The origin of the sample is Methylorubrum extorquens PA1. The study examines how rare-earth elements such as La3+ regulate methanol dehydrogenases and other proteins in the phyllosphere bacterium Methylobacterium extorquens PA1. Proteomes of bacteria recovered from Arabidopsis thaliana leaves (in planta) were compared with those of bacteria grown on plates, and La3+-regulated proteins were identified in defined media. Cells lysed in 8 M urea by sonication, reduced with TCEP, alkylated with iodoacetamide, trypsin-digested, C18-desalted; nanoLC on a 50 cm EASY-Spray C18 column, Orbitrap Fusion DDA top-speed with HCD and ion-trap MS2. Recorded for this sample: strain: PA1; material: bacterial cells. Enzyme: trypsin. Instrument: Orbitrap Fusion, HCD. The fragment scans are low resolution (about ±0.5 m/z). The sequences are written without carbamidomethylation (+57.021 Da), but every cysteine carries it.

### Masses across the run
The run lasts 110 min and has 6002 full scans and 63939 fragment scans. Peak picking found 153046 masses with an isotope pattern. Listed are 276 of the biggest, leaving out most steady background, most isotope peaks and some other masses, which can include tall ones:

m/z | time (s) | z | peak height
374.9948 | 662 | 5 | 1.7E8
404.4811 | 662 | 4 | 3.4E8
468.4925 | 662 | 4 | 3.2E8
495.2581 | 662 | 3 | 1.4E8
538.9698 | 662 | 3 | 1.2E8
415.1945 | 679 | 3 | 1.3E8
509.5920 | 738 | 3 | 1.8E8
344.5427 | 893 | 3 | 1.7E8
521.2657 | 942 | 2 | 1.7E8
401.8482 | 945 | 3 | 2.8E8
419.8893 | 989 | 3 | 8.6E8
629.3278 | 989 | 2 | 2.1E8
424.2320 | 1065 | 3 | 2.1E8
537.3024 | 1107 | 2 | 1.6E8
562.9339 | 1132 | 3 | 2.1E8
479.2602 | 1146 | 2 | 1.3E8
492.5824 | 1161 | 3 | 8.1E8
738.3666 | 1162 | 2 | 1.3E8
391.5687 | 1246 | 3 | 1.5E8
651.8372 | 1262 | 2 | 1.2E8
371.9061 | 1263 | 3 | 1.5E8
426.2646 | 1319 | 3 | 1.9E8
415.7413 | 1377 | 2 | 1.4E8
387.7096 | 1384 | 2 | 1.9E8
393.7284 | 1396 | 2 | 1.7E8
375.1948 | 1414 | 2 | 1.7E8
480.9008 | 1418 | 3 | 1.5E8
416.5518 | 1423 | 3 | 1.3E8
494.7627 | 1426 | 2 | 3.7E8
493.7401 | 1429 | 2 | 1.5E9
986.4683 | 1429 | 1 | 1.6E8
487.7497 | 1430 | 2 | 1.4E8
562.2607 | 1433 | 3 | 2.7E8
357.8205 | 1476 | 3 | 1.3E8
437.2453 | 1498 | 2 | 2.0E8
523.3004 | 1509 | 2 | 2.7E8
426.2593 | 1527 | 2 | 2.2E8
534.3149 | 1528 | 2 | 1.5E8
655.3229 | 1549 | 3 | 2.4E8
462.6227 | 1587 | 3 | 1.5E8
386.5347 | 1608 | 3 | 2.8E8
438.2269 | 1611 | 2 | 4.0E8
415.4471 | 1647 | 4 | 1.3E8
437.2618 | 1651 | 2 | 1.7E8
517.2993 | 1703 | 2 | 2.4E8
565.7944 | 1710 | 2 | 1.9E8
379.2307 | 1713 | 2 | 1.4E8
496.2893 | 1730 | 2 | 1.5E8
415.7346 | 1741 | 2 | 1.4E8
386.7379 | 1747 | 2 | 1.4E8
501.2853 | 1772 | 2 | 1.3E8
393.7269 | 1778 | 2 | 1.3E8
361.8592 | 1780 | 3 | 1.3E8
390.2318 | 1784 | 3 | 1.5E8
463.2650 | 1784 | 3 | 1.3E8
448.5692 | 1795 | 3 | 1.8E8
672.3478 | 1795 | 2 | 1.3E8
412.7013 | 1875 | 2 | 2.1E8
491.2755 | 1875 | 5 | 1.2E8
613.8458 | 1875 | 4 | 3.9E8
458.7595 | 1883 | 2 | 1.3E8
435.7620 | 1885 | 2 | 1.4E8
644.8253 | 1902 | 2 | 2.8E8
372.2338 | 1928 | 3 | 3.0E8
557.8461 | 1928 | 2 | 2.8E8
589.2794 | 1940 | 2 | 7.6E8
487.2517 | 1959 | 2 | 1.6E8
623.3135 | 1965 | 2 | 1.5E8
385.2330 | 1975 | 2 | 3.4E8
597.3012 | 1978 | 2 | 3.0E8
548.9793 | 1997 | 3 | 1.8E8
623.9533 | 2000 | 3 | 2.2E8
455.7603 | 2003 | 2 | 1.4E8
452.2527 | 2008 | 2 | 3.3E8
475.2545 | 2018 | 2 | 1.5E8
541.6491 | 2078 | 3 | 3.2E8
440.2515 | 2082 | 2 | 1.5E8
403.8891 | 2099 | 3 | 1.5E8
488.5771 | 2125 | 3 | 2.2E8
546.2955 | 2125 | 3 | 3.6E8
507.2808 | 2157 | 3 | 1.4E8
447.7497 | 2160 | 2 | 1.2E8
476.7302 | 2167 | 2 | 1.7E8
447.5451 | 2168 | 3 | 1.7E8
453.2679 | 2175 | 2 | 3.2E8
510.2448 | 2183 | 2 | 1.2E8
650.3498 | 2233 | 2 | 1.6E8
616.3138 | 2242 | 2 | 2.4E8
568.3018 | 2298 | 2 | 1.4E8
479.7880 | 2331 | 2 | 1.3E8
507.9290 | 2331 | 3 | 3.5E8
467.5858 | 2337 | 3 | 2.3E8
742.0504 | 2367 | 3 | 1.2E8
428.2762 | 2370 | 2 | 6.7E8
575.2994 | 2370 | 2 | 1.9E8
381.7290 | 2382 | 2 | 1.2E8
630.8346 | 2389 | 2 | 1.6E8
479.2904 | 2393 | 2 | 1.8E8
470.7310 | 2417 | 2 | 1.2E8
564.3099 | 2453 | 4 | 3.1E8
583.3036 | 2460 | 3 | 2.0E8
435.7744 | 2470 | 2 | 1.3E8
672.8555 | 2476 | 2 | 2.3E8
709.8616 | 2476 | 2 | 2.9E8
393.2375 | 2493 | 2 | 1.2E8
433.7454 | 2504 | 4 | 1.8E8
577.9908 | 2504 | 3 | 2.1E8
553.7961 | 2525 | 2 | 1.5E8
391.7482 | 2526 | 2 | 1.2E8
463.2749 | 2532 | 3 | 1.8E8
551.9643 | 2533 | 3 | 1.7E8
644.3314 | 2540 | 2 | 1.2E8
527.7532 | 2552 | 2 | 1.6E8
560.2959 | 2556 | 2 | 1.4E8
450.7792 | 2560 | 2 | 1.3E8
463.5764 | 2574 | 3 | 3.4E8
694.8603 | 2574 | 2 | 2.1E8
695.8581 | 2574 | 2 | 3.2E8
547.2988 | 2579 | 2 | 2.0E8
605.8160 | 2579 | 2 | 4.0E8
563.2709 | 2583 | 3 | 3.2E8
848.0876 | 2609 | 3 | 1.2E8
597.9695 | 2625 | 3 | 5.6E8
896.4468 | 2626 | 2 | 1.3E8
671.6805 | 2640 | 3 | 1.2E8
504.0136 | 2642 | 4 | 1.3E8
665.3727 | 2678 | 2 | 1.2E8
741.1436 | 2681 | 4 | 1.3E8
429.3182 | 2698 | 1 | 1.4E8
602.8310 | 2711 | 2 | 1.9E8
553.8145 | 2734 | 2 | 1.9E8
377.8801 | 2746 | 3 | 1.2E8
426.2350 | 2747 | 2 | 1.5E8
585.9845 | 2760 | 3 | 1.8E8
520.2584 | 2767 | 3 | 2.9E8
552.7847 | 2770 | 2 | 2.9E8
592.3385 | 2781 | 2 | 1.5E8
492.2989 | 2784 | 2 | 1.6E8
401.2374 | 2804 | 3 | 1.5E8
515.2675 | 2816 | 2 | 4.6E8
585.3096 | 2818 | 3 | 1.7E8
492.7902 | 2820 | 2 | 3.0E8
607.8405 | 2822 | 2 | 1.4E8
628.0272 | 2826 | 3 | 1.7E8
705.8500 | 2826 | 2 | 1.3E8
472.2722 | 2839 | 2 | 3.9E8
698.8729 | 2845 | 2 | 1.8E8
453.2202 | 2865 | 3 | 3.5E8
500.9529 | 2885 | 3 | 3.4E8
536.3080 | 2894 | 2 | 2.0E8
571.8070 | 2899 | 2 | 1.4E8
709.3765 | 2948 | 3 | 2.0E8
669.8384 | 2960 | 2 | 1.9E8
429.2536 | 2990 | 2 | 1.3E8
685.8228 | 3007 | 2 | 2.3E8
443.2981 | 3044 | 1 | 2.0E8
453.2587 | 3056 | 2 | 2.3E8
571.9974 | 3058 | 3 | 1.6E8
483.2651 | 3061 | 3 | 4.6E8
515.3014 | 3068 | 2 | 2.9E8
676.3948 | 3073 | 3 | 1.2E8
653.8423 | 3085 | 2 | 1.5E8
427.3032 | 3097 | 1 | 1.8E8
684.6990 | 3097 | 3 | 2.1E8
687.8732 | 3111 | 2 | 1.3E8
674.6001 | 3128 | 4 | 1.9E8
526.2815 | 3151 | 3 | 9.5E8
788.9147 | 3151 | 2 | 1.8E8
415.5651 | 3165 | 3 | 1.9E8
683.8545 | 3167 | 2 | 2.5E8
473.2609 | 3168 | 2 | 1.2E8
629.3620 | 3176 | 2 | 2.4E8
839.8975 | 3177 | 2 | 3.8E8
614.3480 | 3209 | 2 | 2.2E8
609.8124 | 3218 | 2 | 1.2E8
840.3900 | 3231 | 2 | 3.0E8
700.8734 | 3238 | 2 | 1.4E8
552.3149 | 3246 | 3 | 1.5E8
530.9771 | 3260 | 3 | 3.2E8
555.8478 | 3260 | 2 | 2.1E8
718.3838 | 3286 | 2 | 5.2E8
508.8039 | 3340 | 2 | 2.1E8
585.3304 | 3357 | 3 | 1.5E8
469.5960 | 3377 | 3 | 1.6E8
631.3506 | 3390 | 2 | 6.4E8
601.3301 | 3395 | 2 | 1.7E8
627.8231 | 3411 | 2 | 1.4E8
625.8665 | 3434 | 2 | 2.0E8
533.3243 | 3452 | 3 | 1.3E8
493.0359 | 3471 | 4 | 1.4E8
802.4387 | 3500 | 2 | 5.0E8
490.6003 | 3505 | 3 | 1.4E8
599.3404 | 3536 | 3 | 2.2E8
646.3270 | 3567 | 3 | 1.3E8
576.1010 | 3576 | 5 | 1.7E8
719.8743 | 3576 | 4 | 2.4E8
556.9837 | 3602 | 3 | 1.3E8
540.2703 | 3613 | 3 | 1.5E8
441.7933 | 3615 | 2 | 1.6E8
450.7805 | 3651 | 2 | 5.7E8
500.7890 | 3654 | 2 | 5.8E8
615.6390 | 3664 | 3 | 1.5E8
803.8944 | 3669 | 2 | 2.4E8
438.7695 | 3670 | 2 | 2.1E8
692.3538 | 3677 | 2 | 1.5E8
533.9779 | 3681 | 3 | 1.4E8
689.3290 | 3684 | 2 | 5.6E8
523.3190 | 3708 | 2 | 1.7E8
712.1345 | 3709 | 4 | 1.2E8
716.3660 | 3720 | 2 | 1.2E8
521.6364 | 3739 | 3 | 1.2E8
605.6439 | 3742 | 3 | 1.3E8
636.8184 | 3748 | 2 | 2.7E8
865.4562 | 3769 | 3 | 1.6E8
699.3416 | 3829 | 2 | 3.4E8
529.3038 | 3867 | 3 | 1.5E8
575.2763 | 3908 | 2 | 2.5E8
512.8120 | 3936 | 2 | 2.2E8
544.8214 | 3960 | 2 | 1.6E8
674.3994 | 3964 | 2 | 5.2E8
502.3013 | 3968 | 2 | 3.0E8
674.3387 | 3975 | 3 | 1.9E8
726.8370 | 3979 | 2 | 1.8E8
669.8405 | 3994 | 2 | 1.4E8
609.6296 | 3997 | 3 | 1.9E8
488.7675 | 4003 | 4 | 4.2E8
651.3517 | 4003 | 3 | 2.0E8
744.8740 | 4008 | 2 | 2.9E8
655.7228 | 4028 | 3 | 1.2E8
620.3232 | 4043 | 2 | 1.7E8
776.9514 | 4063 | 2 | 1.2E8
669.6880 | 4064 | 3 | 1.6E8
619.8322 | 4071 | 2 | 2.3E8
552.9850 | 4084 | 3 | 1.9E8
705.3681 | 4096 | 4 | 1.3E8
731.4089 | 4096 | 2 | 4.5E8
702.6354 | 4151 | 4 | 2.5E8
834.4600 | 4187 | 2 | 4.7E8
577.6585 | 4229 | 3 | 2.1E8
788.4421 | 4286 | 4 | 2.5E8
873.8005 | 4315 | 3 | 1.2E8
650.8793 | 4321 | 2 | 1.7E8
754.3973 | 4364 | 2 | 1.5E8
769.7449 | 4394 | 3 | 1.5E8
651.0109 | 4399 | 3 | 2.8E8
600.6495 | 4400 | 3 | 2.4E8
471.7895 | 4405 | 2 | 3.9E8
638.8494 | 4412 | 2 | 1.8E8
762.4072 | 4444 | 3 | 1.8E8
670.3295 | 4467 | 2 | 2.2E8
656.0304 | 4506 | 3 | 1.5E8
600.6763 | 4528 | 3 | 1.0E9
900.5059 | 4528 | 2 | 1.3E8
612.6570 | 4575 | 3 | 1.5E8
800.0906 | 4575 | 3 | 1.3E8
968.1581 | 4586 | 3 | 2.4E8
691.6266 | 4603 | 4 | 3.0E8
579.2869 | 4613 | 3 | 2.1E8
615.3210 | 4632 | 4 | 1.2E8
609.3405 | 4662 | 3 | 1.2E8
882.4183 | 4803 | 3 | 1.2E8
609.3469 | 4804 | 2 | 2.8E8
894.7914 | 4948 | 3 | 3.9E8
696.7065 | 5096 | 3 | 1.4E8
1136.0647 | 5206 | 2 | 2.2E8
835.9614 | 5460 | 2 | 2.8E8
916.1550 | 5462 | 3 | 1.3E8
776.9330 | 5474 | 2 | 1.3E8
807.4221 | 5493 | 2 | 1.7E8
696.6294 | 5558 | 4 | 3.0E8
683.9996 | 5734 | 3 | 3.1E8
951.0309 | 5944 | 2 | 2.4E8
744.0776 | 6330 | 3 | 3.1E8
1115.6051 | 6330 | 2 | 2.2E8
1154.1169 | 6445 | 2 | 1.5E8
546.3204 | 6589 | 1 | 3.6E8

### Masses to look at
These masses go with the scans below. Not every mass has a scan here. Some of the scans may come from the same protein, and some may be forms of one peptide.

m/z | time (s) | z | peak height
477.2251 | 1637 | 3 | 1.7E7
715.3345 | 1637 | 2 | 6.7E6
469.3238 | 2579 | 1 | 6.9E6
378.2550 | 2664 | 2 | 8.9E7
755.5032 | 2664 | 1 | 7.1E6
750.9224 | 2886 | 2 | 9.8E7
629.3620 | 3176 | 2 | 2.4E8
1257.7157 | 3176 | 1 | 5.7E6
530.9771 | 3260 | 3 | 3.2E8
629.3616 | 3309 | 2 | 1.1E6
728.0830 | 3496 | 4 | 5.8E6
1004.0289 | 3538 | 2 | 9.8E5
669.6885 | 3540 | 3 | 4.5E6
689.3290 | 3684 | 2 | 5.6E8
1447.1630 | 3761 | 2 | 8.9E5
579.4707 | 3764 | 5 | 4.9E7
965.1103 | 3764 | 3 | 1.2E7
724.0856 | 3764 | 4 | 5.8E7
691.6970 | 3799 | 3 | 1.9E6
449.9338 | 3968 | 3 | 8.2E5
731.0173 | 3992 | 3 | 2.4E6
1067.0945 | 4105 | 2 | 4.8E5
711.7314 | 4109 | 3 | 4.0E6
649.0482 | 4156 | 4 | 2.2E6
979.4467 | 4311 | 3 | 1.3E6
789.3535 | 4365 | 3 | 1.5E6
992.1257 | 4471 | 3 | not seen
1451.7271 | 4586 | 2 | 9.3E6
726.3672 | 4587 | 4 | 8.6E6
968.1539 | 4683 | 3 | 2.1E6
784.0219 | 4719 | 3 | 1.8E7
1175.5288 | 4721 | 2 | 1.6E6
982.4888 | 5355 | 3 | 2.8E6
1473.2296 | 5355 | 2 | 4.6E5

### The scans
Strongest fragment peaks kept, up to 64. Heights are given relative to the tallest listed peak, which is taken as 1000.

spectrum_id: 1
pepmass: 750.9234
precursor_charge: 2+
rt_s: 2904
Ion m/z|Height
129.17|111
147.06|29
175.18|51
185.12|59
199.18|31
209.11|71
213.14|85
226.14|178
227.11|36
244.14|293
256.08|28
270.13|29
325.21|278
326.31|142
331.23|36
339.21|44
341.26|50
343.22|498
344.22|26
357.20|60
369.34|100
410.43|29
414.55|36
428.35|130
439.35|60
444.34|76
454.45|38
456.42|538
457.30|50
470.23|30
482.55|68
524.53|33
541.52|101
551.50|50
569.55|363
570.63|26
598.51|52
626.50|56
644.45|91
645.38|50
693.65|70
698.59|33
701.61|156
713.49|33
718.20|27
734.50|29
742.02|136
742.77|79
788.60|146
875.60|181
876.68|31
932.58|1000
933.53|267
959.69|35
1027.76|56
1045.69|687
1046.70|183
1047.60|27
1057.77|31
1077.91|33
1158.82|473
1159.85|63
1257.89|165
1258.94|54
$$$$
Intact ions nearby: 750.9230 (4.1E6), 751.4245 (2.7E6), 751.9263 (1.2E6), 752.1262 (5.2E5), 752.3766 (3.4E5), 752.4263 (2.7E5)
Peak assignments: 175.18 y1 +R | 331.23 y3 +GV | 444.34 y4 +L | 644.45 y6 +AE | 701.61 y7 +G | 788.60 y8 +S | 875.60 y9 +S | 932.58 y10 +G | 1045.69 y11 +I | 1158.82 y12 +I | 1257.89 y13 +V | 693.65 y14^2 +K | 244.14 b2 +DK | 343.22 b3 +V | 456.42 b4 +I | 569.55 b5 +I | 713.49 b7 +GS | 1057.77 b11 | 1027.76 y11-H2O | 226.14 b2-H2O | 325.21 b3-H2O | 439.35 b4-NH3 | 551.50 b5-H2O | 428.35 a4 | 541.52 a5 | 598.51 a6 | 742.02 precursor-H2O^2 | 457.30 b4 M+1 | 570.63 b5 M+1 | 645.38 y6 M+1 | 876.68 y9 M+1 | 933.53 y10 M+1 | 1046.70 y11 M+1 | 1159.85 y12 M+1 | 1258.94 y13 M+1
Rank 1: DKVIIGSSGAELGVR
Chance of being right: 99%
From: Methanol dehydrogenase, alpha subunit (mxaF, A0A1P8QPB7, Methylorubrum extorquens)

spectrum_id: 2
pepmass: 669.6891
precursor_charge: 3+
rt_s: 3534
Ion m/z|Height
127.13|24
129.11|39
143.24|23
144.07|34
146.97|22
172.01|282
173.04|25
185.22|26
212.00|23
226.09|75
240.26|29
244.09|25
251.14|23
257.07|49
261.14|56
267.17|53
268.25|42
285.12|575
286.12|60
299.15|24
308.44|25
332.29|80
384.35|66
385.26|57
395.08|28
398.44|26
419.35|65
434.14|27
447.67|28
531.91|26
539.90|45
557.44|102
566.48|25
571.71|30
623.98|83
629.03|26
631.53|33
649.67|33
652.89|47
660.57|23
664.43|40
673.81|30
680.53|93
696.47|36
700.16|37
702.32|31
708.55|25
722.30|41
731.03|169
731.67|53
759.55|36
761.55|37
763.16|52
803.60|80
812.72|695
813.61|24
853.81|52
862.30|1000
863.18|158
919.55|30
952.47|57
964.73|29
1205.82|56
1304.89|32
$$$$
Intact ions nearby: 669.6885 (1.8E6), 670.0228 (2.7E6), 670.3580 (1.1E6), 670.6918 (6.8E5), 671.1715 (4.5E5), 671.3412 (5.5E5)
Peak assignments: 261.14 y2 +NK | 332.29 y3 +A | 419.35 y4 +S | 702.32 y7 +ALV | 759.55 y8 +G | 566.48 y11^2 +RTD | 623.98 y12^2 +D | 680.53 y13^2 +L | 731.03 y14^2 +T | 812.72 y15^2 +Y | 862.30 y16^2 +V | 172.01 b2 +NG | 285.12 b3 +I | 384.35 b4 +V | 761.55 b7 +YTL | 129.11 y1-H2O | 557.44 y11-H2O^2 | 267.17 b3-H2O | 144.07 a2
Rank 1: NGIVYTLDRTDGALVSANK
Chance of being right: 99%
From: Methanol dehydrogenase, alpha subunit (mxaF, A0A1P8QPB7, Methylorubrum extorquens)

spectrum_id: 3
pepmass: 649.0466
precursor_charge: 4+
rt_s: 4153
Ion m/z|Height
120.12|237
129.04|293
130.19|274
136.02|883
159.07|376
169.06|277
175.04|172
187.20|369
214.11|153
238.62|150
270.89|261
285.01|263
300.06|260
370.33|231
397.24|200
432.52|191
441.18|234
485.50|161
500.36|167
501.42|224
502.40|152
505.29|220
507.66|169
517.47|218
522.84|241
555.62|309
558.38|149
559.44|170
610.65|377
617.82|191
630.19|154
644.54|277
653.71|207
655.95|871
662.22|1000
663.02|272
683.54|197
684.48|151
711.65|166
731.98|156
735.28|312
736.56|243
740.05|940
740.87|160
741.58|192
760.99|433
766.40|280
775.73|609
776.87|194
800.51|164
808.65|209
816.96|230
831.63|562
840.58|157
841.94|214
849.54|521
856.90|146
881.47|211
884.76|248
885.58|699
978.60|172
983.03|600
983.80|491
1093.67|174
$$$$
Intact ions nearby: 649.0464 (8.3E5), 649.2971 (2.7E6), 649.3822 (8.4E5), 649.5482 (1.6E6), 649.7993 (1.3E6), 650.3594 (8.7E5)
Peak assignments: 978.60 y8 | 662.22 y11^2 +NVM | 711.65 y12^2 +V | 740.05 y13^2 +G | 775.73 y14^2 +A | 517.47 y14^3 | 856.90 y15^2 +Y | 831.63 y21^3 | 766.40 b6 | 881.47 b7 +D | 441.18 b7^2 | 522.84 b8^2 +Y | 558.38 b9^2 +A | 808.65 b14^2 | 129.04 y1-H2O | 500.36 y4-H2O | 1093.67 b19-H2O^2 | 136.02 Imm-Y | 159.07 Imm-W
Rank 1: TPHDEWDYAGVNVMMLSEQKDK
Chance of being right: 90%
From: Methanol dehydrogenase, alpha subunit (mxaF, A0A1P8QPB7, Methylorubrum extorquens)

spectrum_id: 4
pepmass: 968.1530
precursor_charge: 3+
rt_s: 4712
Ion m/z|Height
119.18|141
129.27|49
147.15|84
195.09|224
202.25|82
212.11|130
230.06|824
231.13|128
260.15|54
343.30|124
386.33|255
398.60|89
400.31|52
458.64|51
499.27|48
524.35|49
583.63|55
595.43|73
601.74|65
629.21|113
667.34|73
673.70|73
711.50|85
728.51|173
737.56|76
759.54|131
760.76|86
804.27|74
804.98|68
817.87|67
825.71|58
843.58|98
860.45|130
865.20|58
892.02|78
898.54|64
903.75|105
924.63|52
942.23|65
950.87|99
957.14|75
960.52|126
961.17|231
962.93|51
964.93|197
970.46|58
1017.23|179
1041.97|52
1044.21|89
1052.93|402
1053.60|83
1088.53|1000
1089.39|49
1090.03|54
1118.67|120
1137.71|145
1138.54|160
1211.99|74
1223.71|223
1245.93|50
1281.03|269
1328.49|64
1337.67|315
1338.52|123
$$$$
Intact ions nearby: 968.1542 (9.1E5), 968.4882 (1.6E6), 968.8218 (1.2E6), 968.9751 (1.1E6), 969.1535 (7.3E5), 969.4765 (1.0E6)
Peak assignments: 147.15 y1 +K | 260.15 y2 +I | 1118.67 y9 | 903.75 y16^2 | 960.52 y17^2 +N | 1017.23 y18^2 +L | 1052.93 y19^2 +A | 1088.53 y20^2 +A | 1137.71 y21^2 +V | 1281.03 y24^2 +DGN | 1337.67 y25^2 +L | 892.02 y25^3 | 230.06 b2 +TQ | 343.30 b3 +L | 629.21 b6 +DGN | 843.58 b17^2 | 129.27 y1-H2O | 212.11 b2-H2O | 711.50 b7-NH3 | 202.25 a2 | 728.51 b7 or b15^2
Rank 1: TQLDGNVAALNAETGETVWKVENSDIK
Chance of being right: 99%
From: Methanol dehydrogenase, alpha subunit (mxaF, A0A1P8QPB7, Methylorubrum extorquens)

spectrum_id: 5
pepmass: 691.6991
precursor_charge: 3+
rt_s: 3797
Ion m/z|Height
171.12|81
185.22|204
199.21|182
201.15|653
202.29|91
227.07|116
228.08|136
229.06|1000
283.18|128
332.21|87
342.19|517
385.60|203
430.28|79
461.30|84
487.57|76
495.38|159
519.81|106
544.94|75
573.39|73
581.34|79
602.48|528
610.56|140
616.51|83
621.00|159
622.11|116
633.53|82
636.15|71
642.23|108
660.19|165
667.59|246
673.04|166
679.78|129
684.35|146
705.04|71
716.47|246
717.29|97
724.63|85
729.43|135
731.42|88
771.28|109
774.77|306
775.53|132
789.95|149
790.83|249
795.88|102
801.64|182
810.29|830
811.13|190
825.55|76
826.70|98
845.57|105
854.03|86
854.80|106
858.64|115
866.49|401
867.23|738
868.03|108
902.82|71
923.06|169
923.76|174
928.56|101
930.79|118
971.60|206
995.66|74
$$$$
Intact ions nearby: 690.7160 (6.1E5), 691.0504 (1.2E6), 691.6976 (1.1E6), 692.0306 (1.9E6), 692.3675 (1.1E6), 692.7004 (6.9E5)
Peak assignments: 332.21 y3 +GQK | 729.43 y6 +PHY | 971.60 y8 +KN | 774.77 y13^2 | 810.29 y14^2 +A | 866.49 y15^2 +L | 923.06 y16^2 +L | 229.06 b2 +DL | 342.19 b3 +L | 673.04 b12^2 | 789.95 b14^2 +PH | 581.34 b15^3 +Y | 825.55 y7-H2O | 201.15 a2 | 495.38 y4 or b9^2
Rank 1: DLLLASDFNIKNPHYGQK
Chance of being right: 90%
From: Methanol dehydrogenase, alpha subunit (mxaF, A0A1P8QPB7, Methylorubrum extorquens)

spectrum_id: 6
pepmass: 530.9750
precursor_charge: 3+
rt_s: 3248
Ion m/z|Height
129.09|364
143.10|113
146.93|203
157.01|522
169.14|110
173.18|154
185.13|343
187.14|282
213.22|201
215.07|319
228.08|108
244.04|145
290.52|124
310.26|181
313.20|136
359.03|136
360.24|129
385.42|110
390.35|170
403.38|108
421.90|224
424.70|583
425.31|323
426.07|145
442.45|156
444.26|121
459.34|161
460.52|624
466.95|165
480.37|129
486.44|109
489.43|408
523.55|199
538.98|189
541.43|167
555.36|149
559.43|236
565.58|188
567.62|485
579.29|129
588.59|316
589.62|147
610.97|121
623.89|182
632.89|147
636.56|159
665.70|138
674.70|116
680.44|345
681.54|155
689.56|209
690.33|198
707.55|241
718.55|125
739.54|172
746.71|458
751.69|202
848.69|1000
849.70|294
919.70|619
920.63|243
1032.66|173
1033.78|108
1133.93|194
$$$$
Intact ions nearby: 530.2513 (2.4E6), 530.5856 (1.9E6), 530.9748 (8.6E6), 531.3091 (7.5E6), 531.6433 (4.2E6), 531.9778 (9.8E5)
Peak assignments: 390.35 y3 +KDK | 489.43 y4 +V | 588.59 y5 +V | 751.69 y6 +Y | 848.69 y7 +P | 424.70 y7^2 | 919.70 y8 +A | 460.52 y8^2 | 1032.66 y9 +I | 1133.93 y10 +T | 567.62 y10^2 | 623.89 y11^2 +L | 674.70 y12^2 +T | 746.71 y14^2 +GS | 157.01 b2 +VG | 559.43 b6 | 541.43 b6-H2O | 129.09 a2 or y1-H2O | 665.70 b13^2 or y12-H2O^2 | 589.62 y5 M+1 | 849.70 y7 M+1 | 920.63 y8 M+1 | 1033.78 y9 M+1
Rank 1: VGSTLTIAPYVVKDK
Chance of being right: 99%
From: Methanol dehydrogenase, alpha subunit (mxaF, A0A1P8QPB7, Methylorubrum extorquens)

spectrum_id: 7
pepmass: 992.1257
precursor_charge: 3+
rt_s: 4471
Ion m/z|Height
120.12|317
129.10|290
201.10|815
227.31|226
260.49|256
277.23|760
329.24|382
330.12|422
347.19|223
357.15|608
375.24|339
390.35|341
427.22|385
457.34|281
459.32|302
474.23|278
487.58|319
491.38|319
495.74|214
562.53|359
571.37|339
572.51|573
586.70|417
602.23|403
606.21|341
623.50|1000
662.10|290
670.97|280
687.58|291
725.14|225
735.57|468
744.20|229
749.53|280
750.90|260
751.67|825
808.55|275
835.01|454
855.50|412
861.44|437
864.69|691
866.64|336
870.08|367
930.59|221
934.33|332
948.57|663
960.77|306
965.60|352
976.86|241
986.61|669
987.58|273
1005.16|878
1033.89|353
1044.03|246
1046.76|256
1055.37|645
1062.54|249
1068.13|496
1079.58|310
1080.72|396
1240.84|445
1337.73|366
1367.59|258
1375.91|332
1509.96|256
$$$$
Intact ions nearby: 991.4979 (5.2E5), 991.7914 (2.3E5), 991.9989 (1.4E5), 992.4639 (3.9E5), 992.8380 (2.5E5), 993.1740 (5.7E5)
Peak assignments: 491.38 y4 | 866.64 y7 +MML | 965.60 y8 +V | 1079.58 y9 +N | 725.14 b6 | 602.23 b10^2 | 870.08 b14^2 | 1005.16 b17^2 +GVN | 129.10 y1-H2O | 474.23 y4-NH3 | 1062.54 y9-NH3 | 735.57 y13^2 or y6 | 120.12 Imm-F
Rank 1: FGYQKTPHDEWDYAGVNVMMLSEQK picked at isotope +1
Chance of being right: 90%
From: Methanol dehydrogenase, alpha subunit (mxaF, A0A1P8QPB7, Methylorubrum extorquens)

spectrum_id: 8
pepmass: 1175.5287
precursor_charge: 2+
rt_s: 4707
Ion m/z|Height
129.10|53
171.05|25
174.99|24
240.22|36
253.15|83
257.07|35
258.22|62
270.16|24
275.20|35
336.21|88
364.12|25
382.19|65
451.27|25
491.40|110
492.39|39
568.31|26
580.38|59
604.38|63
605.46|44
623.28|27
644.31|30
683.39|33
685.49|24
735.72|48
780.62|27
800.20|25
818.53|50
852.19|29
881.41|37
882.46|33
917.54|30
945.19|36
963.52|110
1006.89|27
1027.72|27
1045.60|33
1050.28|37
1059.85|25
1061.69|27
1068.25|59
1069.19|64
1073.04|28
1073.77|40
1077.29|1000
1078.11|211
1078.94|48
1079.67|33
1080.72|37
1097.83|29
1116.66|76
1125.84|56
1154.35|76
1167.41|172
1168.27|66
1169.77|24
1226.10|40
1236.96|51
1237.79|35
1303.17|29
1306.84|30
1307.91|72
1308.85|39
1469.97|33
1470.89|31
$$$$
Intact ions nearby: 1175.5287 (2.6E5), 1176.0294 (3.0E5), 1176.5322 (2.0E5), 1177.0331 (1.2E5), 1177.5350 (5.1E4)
Peak assignments: 275.20 y2 +QK | 491.40 y4 +SE | 604.38 y5 +L | 1079.67 y9 | 1306.84 y12 +AGV | 1469.97 y13 +Y | 336.21 b3 +TPH | 451.27 b4 +D | 580.38 b5 +E | 881.41 b7 +WD | 258.22 y2-NH3 | 1061.69 y9-H2O | 492.39 y4 M+1 | 1470.89 y13 M+1
Rank 1: TPHDEWDYAGVNVMMLSEQK
Chance of being right: 99%
From: Methanol dehydrogenase, alpha subunit (mxaF, A0A1P8QPB7, Methylorubrum extorquens)

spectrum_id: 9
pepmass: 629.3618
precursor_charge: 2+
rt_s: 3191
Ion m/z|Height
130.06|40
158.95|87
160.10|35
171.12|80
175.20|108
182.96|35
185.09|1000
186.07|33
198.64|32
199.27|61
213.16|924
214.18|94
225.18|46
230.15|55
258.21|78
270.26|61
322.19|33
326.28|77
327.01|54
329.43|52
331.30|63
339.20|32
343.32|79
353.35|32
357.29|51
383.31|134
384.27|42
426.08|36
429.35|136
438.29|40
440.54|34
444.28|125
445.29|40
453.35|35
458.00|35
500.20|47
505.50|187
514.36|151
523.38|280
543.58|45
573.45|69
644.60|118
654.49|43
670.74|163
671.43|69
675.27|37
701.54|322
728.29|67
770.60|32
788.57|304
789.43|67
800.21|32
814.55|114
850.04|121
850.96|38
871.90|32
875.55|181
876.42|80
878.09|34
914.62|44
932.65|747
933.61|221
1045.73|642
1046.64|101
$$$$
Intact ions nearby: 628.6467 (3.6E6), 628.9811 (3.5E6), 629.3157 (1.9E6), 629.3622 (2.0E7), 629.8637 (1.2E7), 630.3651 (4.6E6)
Against scan 1, the neutral mass is about 243.12 Da lighter. Shared peaks include that scan's y3, y4, y6, y7, y8, y9, y10 and y11. Moved by the same mass: scan 1's b4 to 213.16 (b2 here), b5 to 326.28 (b3 here), b11 to 814.55 (b9 here).
Peak assignments: 175.20 y1 +R | 331.30 y3 +GV | 444.28 y4 +L | 573.45 y5 +E | 644.60 y6 +A | 701.54 y7 +G | 788.57 y8 +S | 875.55 y9 +S | 932.65 y10 +G | 1045.73 y11 +I | 523.38 y11^2 | 213.16 b2 +VI | 326.28 b3 +I | 383.31 b4 +G | 814.55 b9 | 770.60 y8-H2O | 429.35 y9-H2O^2 | 914.62 y10-H2O | 514.36 y11-H2O^2 | 185.09 a2 | 384.27 b4 M+1 | 445.29 y4 M+1 | 789.43 y8 M+1 | 876.42 y9 M+1 | 933.61 y10 M+1 | 1046.64 y11 M+1
Rank 1: VIIGSSGAELGVR
Chance of being right: 99%
From: Methanol dehydrogenase, alpha subunit (mxaF, A0A1P8QPB7, Methylorubrum extorquens)

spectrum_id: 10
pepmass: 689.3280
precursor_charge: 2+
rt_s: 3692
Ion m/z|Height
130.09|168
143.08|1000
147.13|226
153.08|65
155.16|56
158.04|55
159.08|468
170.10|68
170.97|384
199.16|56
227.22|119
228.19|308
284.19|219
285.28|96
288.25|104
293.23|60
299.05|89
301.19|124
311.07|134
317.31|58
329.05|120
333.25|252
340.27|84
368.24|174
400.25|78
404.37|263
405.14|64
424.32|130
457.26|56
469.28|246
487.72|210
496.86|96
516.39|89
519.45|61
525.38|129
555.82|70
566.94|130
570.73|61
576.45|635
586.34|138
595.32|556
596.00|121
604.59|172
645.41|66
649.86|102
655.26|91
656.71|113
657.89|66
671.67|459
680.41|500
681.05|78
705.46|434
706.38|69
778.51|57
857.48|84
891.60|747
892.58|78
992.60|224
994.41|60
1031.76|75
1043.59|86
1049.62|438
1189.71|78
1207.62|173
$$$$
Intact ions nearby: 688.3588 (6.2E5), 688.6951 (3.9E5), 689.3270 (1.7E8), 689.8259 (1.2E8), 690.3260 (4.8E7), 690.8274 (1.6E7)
Peak assignments: 147.13 y1 +K | 333.25 y2 +W | 404.37 y3 +A | 519.45 y4 +D | 576.45 y5 +G | 705.46 y6 +E | 891.60 y7 +W | 992.60 y8 +T | 496.86 y8^2 | 1049.62 y9 +G | 525.38 y9^2 | 1207.62 y11 +GT | 604.59 y11^2 | 170.97 b2 +GL | 228.19 b3 +G | 130.09 y1-NH3 | 1031.76 y9-H2O | 516.39 y9-H2O^2 | 566.94 y10-H2O^2 | 1189.71 y11-H2O | 153.08 b2-H2O | 368.24 b5-H2O | 469.28 b6-H2O | 143.08 a2 | 301.19 a4 | 645.41 a7 | 680.41 precursor-H2O^2 | 159.08 Imm-W | 706.38 y6 M+1 | 892.58 y7 M+1
Rank 1: GLGTGTWEGDAWK
Chance of being right: 99%
From: Methanol dehydrogenase, alpha subunit (mxaF, A0A1P8QPB7, Methylorubrum extorquens)

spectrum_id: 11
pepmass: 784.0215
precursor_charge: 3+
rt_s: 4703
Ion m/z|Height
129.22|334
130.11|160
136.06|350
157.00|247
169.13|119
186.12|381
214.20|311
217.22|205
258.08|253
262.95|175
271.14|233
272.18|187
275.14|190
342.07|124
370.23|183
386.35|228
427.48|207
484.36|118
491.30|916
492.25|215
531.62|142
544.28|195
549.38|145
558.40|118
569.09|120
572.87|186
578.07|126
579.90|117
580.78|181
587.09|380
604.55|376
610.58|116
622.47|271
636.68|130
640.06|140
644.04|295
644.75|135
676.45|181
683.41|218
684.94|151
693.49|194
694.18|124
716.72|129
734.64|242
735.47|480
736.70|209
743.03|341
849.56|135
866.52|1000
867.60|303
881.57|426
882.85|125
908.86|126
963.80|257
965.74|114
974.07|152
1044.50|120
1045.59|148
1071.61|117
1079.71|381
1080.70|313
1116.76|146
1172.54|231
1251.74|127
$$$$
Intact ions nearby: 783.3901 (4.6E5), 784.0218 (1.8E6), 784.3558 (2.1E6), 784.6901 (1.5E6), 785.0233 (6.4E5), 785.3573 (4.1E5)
The same neutral mass as scan 8, in a different charge state and at about the same time. Shared peaks include that scan's b7, y2, y4, y5 and y9.
Peak assignments: 275.14 y2 +QK | 491.30 y4 +SE | 604.55 y5 +L | 735.47 y6 +M | 866.52 y7 +M | 1079.71 y9 +NV | 881.57 b7 | 1044.50 b8 +Y | 558.40 b9^2 +A | 1172.54 b10 +G | 587.09 b10^2 | 636.68 b11^2 +V | 693.49 b12^2 +N | 743.03 b13^2 +V | 974.07 b17^2 | 129.22 y1-H2O | 578.07 b10-H2O^2 | 136.06 Imm-Y | 492.25 y4 M+1 | 867.60 y7 M+1 | 1080.70 y9 M+1
Rank 1: TPHDEWDYAGVNVMMLSEQK
Chance of being right: 99%
From: Methanol dehydrogenase, alpha subunit (mxaF, A0A1P8QPB7, Methylorubrum extorquens)

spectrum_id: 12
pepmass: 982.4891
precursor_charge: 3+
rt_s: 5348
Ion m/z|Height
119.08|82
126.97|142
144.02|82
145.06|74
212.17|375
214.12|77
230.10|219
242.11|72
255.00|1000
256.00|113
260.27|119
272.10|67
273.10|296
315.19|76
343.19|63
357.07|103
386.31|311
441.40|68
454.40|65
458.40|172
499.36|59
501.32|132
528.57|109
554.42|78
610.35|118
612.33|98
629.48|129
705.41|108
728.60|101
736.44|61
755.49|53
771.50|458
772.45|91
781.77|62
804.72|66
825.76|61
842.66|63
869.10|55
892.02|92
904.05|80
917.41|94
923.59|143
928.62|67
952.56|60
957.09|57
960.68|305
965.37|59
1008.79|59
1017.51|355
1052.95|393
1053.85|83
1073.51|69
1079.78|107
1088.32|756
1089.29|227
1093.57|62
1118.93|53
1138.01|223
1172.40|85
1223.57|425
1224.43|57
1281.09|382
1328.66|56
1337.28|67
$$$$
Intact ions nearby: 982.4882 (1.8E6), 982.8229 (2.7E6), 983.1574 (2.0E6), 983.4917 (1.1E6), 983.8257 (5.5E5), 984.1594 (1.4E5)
Compared with scan 4, this peptide measures about 43.01 Da heavier. Recurring here: scan 4's y17^2, y18^2, y19^2, y20^2, y21^2, y24^2, y25^2 and y25^3. Moved by the same mass: that scan's b2 to 273.10, b3 to 386.31.
Peak assignments: 260.27 y2 +IK | 705.41 y6 | 960.68 y17^2 | 1017.51 y18^2 +L | 1052.95 y19^2 +A | 1088.32 y20^2 +A | 1138.01 y21^2 +V | 1223.57 y23^2 +GN | 1281.09 y24^2 +D | 1337.28 y25^2 +L | 892.02 y25^3 | 273.10 b2 +(carb)-TQ | 386.31 b3 +L | 501.32 b4 +D | 771.50 b7 +GNV | 842.66 b8 +A | 772.45 b7 M+1
Rank 1: (carb)-TQLDGNVAALNAETGETVWKVENSDIK
Chance of being right: 85%
Runners-up: none of these (confidence 15%)
From: Methanol dehydrogenase, alpha subunit (mxaF, A0A1P8QPB7, Methylorubrum extorquens)

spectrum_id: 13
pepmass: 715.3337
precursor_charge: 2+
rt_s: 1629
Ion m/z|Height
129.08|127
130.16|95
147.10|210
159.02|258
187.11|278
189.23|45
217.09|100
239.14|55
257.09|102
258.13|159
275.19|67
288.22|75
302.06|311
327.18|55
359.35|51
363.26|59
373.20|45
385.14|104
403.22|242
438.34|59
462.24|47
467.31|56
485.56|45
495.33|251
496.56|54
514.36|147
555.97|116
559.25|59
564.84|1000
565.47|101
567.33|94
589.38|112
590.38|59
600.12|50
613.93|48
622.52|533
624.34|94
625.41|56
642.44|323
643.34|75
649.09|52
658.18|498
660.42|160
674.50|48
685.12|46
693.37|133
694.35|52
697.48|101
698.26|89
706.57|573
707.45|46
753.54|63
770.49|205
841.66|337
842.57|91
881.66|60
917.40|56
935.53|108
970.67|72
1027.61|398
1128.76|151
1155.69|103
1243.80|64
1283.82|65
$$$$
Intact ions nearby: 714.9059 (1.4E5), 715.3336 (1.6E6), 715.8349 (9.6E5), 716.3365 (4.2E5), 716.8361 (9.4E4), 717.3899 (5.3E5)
Peak assignments: 147.10 y1 +K | 275.19 y2 +Q | 438.34 y3 +Y | 495.33 y4 +G | 642.44 y5 +F | 770.49 y6 +K | 841.66 y7 +A | 970.67 y8 +E | 1027.61 y9 +G | 514.36 y9^2 | 1128.76 y10 +T | 564.84 y10^2 | 1243.80 y11 +D | 622.52 y11^2 | 658.18 y12^2 +A | 187.11 b2 +DA | 302.06 b3 +D | 403.22 b4 +T | 589.38 b6 +GE | 660.42 b7 +A | 935.53 b9 +KF | 1155.69 b11 +GY | 1283.82 b12 +Q | 129.08 y1-H2O | 258.13 y2-NH3 | 624.34 y5-H2O | 753.54 y6-NH3 | 555.97 y10-H2O^2 | 385.14 b4-H2O | 917.40 b9-H2O | 159.02 a2 | 706.57 precursor-H2O^2 | 643.34 y5 M+1 | 842.57 y7 M+1
Rank 1: DADTGEAKFGYQK
Chance of being right: 99%
From: Methanol dehydrogenase, alpha subunit (mxaF, A0A1P8QPB7, Methylorubrum extorquens)

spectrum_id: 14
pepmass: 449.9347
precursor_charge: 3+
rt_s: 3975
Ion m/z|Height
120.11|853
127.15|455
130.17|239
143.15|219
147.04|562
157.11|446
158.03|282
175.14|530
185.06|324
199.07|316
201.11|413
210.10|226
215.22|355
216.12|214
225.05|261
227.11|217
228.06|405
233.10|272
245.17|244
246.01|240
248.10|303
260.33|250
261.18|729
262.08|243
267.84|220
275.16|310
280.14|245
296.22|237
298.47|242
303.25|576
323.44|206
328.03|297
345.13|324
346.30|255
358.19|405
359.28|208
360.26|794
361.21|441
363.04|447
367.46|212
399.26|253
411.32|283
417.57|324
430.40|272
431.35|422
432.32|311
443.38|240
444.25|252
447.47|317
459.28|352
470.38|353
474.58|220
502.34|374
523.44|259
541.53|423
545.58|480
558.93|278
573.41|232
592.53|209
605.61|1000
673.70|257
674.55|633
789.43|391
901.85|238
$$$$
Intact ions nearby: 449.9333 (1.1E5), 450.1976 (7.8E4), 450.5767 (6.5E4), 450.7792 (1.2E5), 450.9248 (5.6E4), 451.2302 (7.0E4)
Relative to scan 6, this peptide measures about 243.12 Da lighter. Recurring here: scan 6's b2. Moved by the same mass, divided by the ion's charge: scan 6's y3 to 147.04 (y1 here), y7^2 to 303.25 (y5^2 here), y9 to 789.43 (y7 here).
Peak assignments: 147.04 y1 +K | 303.25 y5^2 | 789.43 y7 +IA | 157.11 b2 +VG | 280.14 b6^2 | 592.53 b12-H2O^2 | 345.13 b4 or y3 | 502.34 b10^2 or y9^2 | 444.25 precursor-H2O^3
Rank 1: VGSTLTIAPYVVK
Chance of being right: 99%
From: Methanol dehydrogenase, alpha subunit (mxaF, A0A1P8QPB7, Methylorubrum extorquens)

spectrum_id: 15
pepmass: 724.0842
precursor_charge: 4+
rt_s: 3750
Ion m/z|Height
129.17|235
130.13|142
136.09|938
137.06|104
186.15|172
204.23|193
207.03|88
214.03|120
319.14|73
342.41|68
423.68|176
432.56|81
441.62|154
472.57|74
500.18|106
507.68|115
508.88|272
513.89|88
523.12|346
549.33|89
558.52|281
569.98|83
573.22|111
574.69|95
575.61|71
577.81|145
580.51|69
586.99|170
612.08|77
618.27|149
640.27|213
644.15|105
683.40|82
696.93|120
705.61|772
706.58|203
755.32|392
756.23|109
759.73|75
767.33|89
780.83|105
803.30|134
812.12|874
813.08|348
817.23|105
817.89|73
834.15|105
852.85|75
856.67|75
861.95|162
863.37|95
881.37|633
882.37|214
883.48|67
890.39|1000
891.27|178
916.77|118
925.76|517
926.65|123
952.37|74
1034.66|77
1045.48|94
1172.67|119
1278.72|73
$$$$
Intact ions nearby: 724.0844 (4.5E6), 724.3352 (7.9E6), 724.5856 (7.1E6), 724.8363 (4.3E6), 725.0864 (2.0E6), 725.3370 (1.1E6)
Compared with scan 3, the neutral mass is about 300.15 Da heavier. Shared peaks include that scan's b7, b8^2 and b9^2. Moved by the same mass, divided by the ion's charge: scan 3's y8 to 1278.72 (y11 here), y11^2 to 812.12 (y14^2 here), y13^2 to 890.39 (y16^2 here), y14^2 to 925.76 (y17^2 here).
Peak assignments: 204.23 y2 +GK | 319.14 y3 +D | 1034.66 y9 | 1278.72 y11 +ML | 705.61 y12^2 +M | 755.32 y13^2 +V | 812.12 y14^2 +N | 890.39 y16^2 +GV | 925.76 y17^2 +A | 881.37 b7 | 523.12 b8^2 +Y | 558.52 b9^2 +A | 586.99 b10^2 +G | 129.17 y1-H2O | 186.15 y2-H2O | 863.37 b7-H2O | 574.69 y15^3 or y10^2 | 136.09 Imm-Y | 882.37 b7 M+1
Rank 1: TPHDEWDYAGVNVMMLSEQKDKDGK
Chance of being right: 99%
From: Methanol dehydrogenase, alpha subunit (mxaF, A0A1P8QPB7, Methylorubrum extorquens)

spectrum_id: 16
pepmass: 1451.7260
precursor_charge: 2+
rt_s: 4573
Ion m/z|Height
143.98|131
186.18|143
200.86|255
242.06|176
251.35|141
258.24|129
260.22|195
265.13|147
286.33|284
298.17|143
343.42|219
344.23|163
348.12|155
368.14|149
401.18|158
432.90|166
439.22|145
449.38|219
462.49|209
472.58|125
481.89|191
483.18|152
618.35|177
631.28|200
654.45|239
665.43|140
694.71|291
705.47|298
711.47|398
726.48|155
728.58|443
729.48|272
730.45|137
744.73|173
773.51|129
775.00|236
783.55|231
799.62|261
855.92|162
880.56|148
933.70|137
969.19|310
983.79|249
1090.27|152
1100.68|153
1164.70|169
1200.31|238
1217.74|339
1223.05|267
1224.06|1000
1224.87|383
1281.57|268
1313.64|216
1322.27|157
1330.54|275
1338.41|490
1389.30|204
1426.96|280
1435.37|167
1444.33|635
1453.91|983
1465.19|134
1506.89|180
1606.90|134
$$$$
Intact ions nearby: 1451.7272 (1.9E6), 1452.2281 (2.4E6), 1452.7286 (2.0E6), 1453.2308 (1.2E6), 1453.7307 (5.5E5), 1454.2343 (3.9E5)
Relative to scan 12, the neutral mass is about 43.01 Da lighter. Shared peaks include that scan's y6. Moved by the same mass: scan 12's b3 to 343.42, b7 to 728.58, b8 to 799.62.
Peak assignments: 462.49 y4 | 705.47 y6 +EN | 1217.74 y10 | 343.42 b3 +TQL | 728.58 b7 | 799.62 b8 +A | 983.79 b10 +AL | 1100.68 y9-H2O | 711.47 b7-NH3 | 729.48 b7 M+1
Rank 1: TQLDGNVAALNAETGETVWKVENSDIK
Chance of being right: 90%
From: Methanol dehydrogenase, alpha subunit (mxaF, A0A1P8QPB7, Methylorubrum extorquens)

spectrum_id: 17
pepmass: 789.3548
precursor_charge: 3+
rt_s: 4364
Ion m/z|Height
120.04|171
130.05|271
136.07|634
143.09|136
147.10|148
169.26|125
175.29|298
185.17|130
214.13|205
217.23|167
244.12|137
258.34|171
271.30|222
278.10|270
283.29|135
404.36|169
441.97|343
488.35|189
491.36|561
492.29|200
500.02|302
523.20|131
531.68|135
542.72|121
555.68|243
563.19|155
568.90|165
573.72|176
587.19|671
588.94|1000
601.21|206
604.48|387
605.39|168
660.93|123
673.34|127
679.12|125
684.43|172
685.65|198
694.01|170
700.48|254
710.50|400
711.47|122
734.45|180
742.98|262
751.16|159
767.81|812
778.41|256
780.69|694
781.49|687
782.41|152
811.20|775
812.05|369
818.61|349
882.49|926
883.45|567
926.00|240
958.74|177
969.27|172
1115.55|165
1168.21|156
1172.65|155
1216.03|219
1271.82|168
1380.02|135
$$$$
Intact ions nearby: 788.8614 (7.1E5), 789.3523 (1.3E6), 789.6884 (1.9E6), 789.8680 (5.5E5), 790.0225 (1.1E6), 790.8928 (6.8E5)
Against scan 11, the neutral mass is about 16.00 Da heavier. The peaks in common include that scan's b10, b10^2, b13^2, y4 and y5. Shifted by that mass: that scan's y7 to 882.49.
Peak assignments: 147.10 y1 +K | 404.36 y3 +EQ | 491.36 y4 +S | 604.48 y5 +L | 882.49 y7 +MM(ox) | 958.74 y16^2 | 1115.55 b9 | 1172.65 b10 +G | 587.19 b10^2 | 1271.82 b11 +V | 742.98 b13^2 +NV | 684.43 b12-H2O^2 | 136.07 Imm-Y | 492.29 y4 M+1 | 605.39 y5 M+1 | 883.45 y7 M+1
Rank 1: TPHDEWDYAGVNVMM(ox)LSEQK
Chance of being right: 85%
Runners-up: TPHDEWDYAGVNVM(ox)MLSEQK (confidence 15%)
The doubt is over which residue is modified.
From: Methanol dehydrogenase, alpha subunit (mxaF, A0A1P8QPB7, Methylorubrum extorquens)

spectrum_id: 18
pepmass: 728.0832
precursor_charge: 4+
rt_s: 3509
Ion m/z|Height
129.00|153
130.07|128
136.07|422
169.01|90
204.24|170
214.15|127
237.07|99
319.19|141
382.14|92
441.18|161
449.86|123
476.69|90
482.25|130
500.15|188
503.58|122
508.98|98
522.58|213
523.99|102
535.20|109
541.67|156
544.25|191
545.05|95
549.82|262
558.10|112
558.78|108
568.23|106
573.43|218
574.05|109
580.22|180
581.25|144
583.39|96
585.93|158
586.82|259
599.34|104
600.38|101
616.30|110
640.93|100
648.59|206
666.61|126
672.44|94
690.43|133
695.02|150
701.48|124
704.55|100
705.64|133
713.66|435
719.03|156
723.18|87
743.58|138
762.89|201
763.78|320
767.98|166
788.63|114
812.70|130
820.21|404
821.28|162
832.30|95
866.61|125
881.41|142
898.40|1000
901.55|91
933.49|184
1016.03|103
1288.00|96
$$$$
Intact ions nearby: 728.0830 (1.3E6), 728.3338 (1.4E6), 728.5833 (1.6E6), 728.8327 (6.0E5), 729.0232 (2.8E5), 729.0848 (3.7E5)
Compared with scan 15, this peptide measures about 16.00 Da heavier. The peaks in common include scan 15's b7, b10^2, y2 and y3. Moved by the same mass, divided by the ion's charge: scan 15's y12^2 to 713.66, y13^2 to 762.89, y14^2 to 820.21, y16^2 to 898.40, y17^2 to 933.49.
Peak assignments: 204.24 y2 +GK | 319.19 y3 +D | 690.43 y6 +KDK | 713.66 y12^2 | 762.89 y13^2 +V | 820.21 y14^2 +N | 898.40 y16^2 +GV | 933.49 y17^2 +A | 580.22 b5 | 881.41 b7 +WD | 441.18 b7^2 | 586.82 b10^2 +YAG | 544.25 y5-H2O | 672.44 y6-H2O | 136.07 Imm-Y
Rank 1: TPHDEWDYAGVNVMM(ox)LSEQKDKDGK
Chance of being right: 65%
Runners-up: TPHDEWDYAGVNVM(ox)MLSEQKDKDGK (confidence 35%)
The doubt is over which residue is modified.
From: Methanol dehydrogenase, alpha subunit (mxaF, A0A1P8QPB7, Methylorubrum extorquens)

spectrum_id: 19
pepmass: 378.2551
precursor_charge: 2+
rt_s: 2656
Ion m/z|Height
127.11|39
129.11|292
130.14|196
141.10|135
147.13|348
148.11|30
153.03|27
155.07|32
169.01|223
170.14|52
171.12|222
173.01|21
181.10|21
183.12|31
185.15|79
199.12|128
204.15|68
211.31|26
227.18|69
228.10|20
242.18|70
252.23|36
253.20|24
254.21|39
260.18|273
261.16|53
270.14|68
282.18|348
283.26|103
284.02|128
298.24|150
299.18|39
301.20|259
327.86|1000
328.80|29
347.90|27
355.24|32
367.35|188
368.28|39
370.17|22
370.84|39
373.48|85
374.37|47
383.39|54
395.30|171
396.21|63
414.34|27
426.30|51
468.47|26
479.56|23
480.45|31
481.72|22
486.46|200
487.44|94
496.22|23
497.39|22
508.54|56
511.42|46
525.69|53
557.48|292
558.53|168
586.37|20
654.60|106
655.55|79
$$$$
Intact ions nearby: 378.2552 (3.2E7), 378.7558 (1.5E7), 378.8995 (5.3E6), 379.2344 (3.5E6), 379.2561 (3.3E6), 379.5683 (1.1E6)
Peak assignments: 147.13 y1 +K | 260.18 y2 +L | 373.48 y3 +I | 486.46 y4 +L | 557.48 y5 +A | 654.60 y6 +P | 327.86 y6^2 | 199.12 b2 +TP | 270.14 b3 +A | 383.39 b4 +L | 129.11 y1-H2O | 181.10 b2-H2O | 252.23 b3-H2O | 171.12 a2
Rank 1: TPALILK
Chance of being right: 99%
From: Methanol dehydrogenase, alpha subunit (mxaF, A0A1P8QPB7, Methylorubrum extorquens)

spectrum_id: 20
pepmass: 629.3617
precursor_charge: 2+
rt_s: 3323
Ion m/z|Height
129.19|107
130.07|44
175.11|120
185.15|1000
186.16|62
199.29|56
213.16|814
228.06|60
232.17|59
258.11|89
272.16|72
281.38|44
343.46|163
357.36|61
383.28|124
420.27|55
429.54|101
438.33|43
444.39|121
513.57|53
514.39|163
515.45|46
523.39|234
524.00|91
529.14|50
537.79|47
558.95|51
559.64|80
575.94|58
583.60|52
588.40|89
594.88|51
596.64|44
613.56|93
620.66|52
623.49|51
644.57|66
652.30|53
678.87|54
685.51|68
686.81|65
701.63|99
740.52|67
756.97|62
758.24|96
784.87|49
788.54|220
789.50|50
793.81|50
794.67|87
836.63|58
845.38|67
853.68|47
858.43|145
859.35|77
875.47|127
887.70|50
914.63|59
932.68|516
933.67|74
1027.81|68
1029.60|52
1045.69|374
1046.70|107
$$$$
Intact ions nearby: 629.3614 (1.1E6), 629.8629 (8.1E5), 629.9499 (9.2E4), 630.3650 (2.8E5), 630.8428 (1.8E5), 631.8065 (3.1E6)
Same precursor as scan 9, but 2 min later. Shared peaks include that scan's y4, y6, y7, y8, y9, y10, y11 and y11^2.
Peak assignments: 175.11 y1 +R | 444.39 y4 +LGV | 644.57 y6 +AE | 701.63 y7 +G | 788.54 y8 +S | 875.47 y9 +S | 438.33 y9^2 | 932.68 y10 +G | 1045.69 y11 +I | 523.39 y11^2 | 213.16 b2 +VI | 383.28 b4 +IG | 685.51 b8 | 858.43 y9-NH3 | 429.54 y9-H2O^2 | 914.63 y10-H2O | 514.39 y11-H2O^2 | 185.15 a2 | 789.50 y8 M+1 | 859.35 y9-NH3 M+1 | 933.67 y10 M+1 | 1046.70 y11 M+1
Rank 1: VIIGSSGAELGVR
Chance of being right: 99%
From: Methanol dehydrogenase, alpha subunit (mxaF, A0A1P8QPB7, Methylorubrum extorquens)

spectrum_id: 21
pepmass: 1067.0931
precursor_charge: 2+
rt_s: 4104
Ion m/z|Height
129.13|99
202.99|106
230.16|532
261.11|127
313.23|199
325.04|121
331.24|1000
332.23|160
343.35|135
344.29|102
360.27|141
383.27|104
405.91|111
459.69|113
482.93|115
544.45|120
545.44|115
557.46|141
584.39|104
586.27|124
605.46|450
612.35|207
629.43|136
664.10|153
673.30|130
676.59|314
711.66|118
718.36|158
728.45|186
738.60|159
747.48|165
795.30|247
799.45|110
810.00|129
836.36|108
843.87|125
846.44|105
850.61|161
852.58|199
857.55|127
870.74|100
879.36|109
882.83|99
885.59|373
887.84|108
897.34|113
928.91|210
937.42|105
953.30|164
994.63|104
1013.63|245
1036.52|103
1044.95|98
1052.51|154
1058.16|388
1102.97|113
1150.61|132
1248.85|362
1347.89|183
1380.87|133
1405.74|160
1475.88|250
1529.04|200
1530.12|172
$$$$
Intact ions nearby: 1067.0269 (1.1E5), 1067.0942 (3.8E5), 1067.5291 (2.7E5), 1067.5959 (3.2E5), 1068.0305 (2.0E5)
Peak assignments: 605.46 y5 | 676.59 y6 +A | 1248.85 y12 | 1347.89 y13 +V | 1475.88 y14 +K | 738.60 y14^2 | 795.30 y15^2 +I | 852.58 y16^2 +D | 953.30 y18^2 +NS | 343.35 b3 +VEN | 885.59 b8 | 1529.04 b15 | 129.13 y1-H2O | 857.55 a8 | 1058.16 precursor-H2O^2 | 1530.12 b15 M+1
Rank 1: VENSDIKVGSTLTIAPYVVK
Chance of being right: 99%
From: Methanol dehydrogenase, alpha subunit (mxaF, A0A1P8QPB7, Methylorubrum extorquens)

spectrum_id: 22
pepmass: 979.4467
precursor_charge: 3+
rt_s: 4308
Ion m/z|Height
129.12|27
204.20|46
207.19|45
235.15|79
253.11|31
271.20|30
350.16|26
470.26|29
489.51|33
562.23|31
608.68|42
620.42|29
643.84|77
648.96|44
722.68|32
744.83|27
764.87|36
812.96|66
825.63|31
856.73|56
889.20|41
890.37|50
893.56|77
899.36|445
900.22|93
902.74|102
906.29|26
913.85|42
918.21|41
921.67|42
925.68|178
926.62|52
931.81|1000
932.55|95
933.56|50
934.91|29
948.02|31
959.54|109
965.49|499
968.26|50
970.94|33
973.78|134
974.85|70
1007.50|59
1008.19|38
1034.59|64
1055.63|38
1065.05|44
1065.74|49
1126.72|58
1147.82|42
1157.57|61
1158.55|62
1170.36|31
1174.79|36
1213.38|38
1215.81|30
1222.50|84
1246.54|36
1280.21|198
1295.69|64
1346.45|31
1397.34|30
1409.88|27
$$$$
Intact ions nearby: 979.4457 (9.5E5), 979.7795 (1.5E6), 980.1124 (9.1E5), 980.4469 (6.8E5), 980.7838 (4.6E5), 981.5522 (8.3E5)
Peak assignments: 204.20 y2 +GK | 562.23 y5 +DKD | 1034.59 y9 | 1409.88 y12 +MML | 925.68 y17^2 | 1157.57 y20^2 +WDY | 1222.50 y21^2 +E | 899.36 y23^3 +HD | 931.81 y24^3 +P | 1158.55 b9 | 129.12 y1-H2O | 906.29 b7-H2O | 973.78 precursor-H2O^3
Rank 1: (carb)-TPHDEWDYAGVNVMMLSEQKDKDGK
Chance of being right: 25%
Runners-up: none of these (confidence 75%)
From: Methanol dehydrogenase, alpha subunit (mxaF, A0A1P8QPB7, Methylorubrum extorquens), if the peptide is right

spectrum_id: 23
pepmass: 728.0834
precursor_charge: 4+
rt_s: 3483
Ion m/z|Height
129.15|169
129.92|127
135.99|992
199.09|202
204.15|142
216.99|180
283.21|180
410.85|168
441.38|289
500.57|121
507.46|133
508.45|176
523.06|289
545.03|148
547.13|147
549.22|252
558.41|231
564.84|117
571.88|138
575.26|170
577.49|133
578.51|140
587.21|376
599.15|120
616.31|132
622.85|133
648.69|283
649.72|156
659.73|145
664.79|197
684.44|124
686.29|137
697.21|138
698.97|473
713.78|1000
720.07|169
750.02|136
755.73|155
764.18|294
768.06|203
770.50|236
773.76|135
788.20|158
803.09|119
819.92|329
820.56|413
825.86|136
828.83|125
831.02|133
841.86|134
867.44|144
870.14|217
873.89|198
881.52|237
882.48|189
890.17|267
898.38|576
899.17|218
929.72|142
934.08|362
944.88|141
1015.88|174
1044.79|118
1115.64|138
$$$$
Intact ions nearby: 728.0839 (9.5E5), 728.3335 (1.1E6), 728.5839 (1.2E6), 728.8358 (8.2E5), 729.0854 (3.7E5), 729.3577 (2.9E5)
Relative to scan 15, this peptide measures about 16.00 Da heavier. Shared peaks include that scan's b9^2, b10^2 and y2. Shifted by that mass, divided by the ion's charge: that scan's y12^2 to 713.78, y14^2 to 819.92, y16^2 to 898.38.
Peak assignments: 204.15 y2 +GK | 713.78 y12^2 | 819.92 y14^2 +NV | 547.13 y14^3 | 898.38 y16^2 +GV | 599.15 y16^3 | 622.85 y17^3 +A | 199.09 b2 +TP | 441.38 b7^2 | 1115.64 b9 +YA | 558.41 b9^2 | 587.21 b10^2 +G | 129.15 y1-H2O | 684.44 b12-H2O^2 | 135.99 Imm-Y
Rank 1: TPHDEWDYAGVNVMM(ox)LSEQKDKDGK
Chance of being right: 55%
Runners-up: TPHDEWDYAGVNVM(ox)MLSEQKDKDGK (confidence 35%)
The doubt is over which residue is modified.
From: Methanol dehydrogenase, alpha subunit (mxaF, A0A1P8QPB7, Methylorubrum extorquens)

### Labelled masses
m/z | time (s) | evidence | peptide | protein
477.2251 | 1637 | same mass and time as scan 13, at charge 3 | DADTGEAKFGYQK | mxaF
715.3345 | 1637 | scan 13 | DADTGEAKFGYQK | mxaF
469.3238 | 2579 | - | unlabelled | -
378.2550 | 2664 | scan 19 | TPALILK | mxaF
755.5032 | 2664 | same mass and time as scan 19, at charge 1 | TPALILK | mxaF
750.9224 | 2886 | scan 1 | DKVIIGSSGAELGVR | mxaF
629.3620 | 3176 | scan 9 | VIIGSSGAELGVR | mxaF
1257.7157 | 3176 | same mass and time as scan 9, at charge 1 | VIIGSSGAELGVR | mxaF
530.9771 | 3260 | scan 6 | VGSTLTIAPYVVKDK | mxaF
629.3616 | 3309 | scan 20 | VIIGSSGAELGVR | mxaF
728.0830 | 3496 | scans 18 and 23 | TPHDEWDYAGVNVMM(ox)LSEQKDKDGK (site uncertain) | mxaF
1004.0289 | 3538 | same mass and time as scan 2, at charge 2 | NGIVYTLDRTDGALVSANK | mxaF
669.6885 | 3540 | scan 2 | NGIVYTLDRTDGALVSANK | mxaF
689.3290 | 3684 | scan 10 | GLGTGTWEGDAWK | mxaF
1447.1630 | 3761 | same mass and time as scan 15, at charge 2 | TPHDEWDYAGVNVMMLSEQKDKDGK | mxaF
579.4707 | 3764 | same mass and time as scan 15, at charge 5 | TPHDEWDYAGVNVMMLSEQKDKDGK | mxaF
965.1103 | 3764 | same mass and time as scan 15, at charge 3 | TPHDEWDYAGVNVMMLSEQKDKDGK | mxaF
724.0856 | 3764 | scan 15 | TPHDEWDYAGVNVMMLSEQKDKDGK | mxaF
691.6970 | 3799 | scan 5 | DLLLASDFNIKNPHYGQK | mxaF
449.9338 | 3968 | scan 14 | VGSTLTIAPYVVK | mxaF
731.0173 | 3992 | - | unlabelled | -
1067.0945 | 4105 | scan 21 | VENSDIKVGSTLTIAPYVVK | mxaF
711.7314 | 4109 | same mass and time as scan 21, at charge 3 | VENSDIKVGSTLTIAPYVVK | mxaF
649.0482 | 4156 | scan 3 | TPHDEWDYAGVNVMMLSEQKDK | mxaF
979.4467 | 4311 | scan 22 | (carb)-TPHDEWDYAGVNVMMLSEQKDKDGK (only a guess) | mxaF, if the peptide is right
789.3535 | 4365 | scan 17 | TPHDEWDYAGVNVMM(ox)LSEQK (site uncertain) | mxaF
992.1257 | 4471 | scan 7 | FGYQKTPHDEWDYAGVNVMMLSEQK picked at isotope +1 | mxaF
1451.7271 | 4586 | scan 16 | TQLDGNVAALNAETGETVWKVENSDIK | mxaF
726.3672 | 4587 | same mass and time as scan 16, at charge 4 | TQLDGNVAALNAETGETVWKVENSDIK | mxaF
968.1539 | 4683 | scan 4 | TQLDGNVAALNAETGETVWKVENSDIK | mxaF
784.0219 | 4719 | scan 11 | TPHDEWDYAGVNVMMLSEQK | mxaF
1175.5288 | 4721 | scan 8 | TPHDEWDYAGVNVMMLSEQK | mxaF
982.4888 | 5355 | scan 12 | (carb)-TQLDGNVAALNAETGETVWKVENSDIK | mxaF
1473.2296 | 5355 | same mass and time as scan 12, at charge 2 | (carb)-TQLDGNVAALNAETGETVWKVENSDIK | mxaF

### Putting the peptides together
- Scans 1, 2, 3, 4, 5, 6, 7, 8, 9, 10, 11, 12, 13, 14, 15, 16, 17, 18, 19, 20, 21 and 23: 15 peptides of Methanol dehydrogenase, alpha subunit (mxaF, A0A1P8QPB7, Methylorubrum extorquens). These scans cover residues 147-208, 233-263, 311-348 and 359-377 of its 626 residues. Scan 22 may belong here too.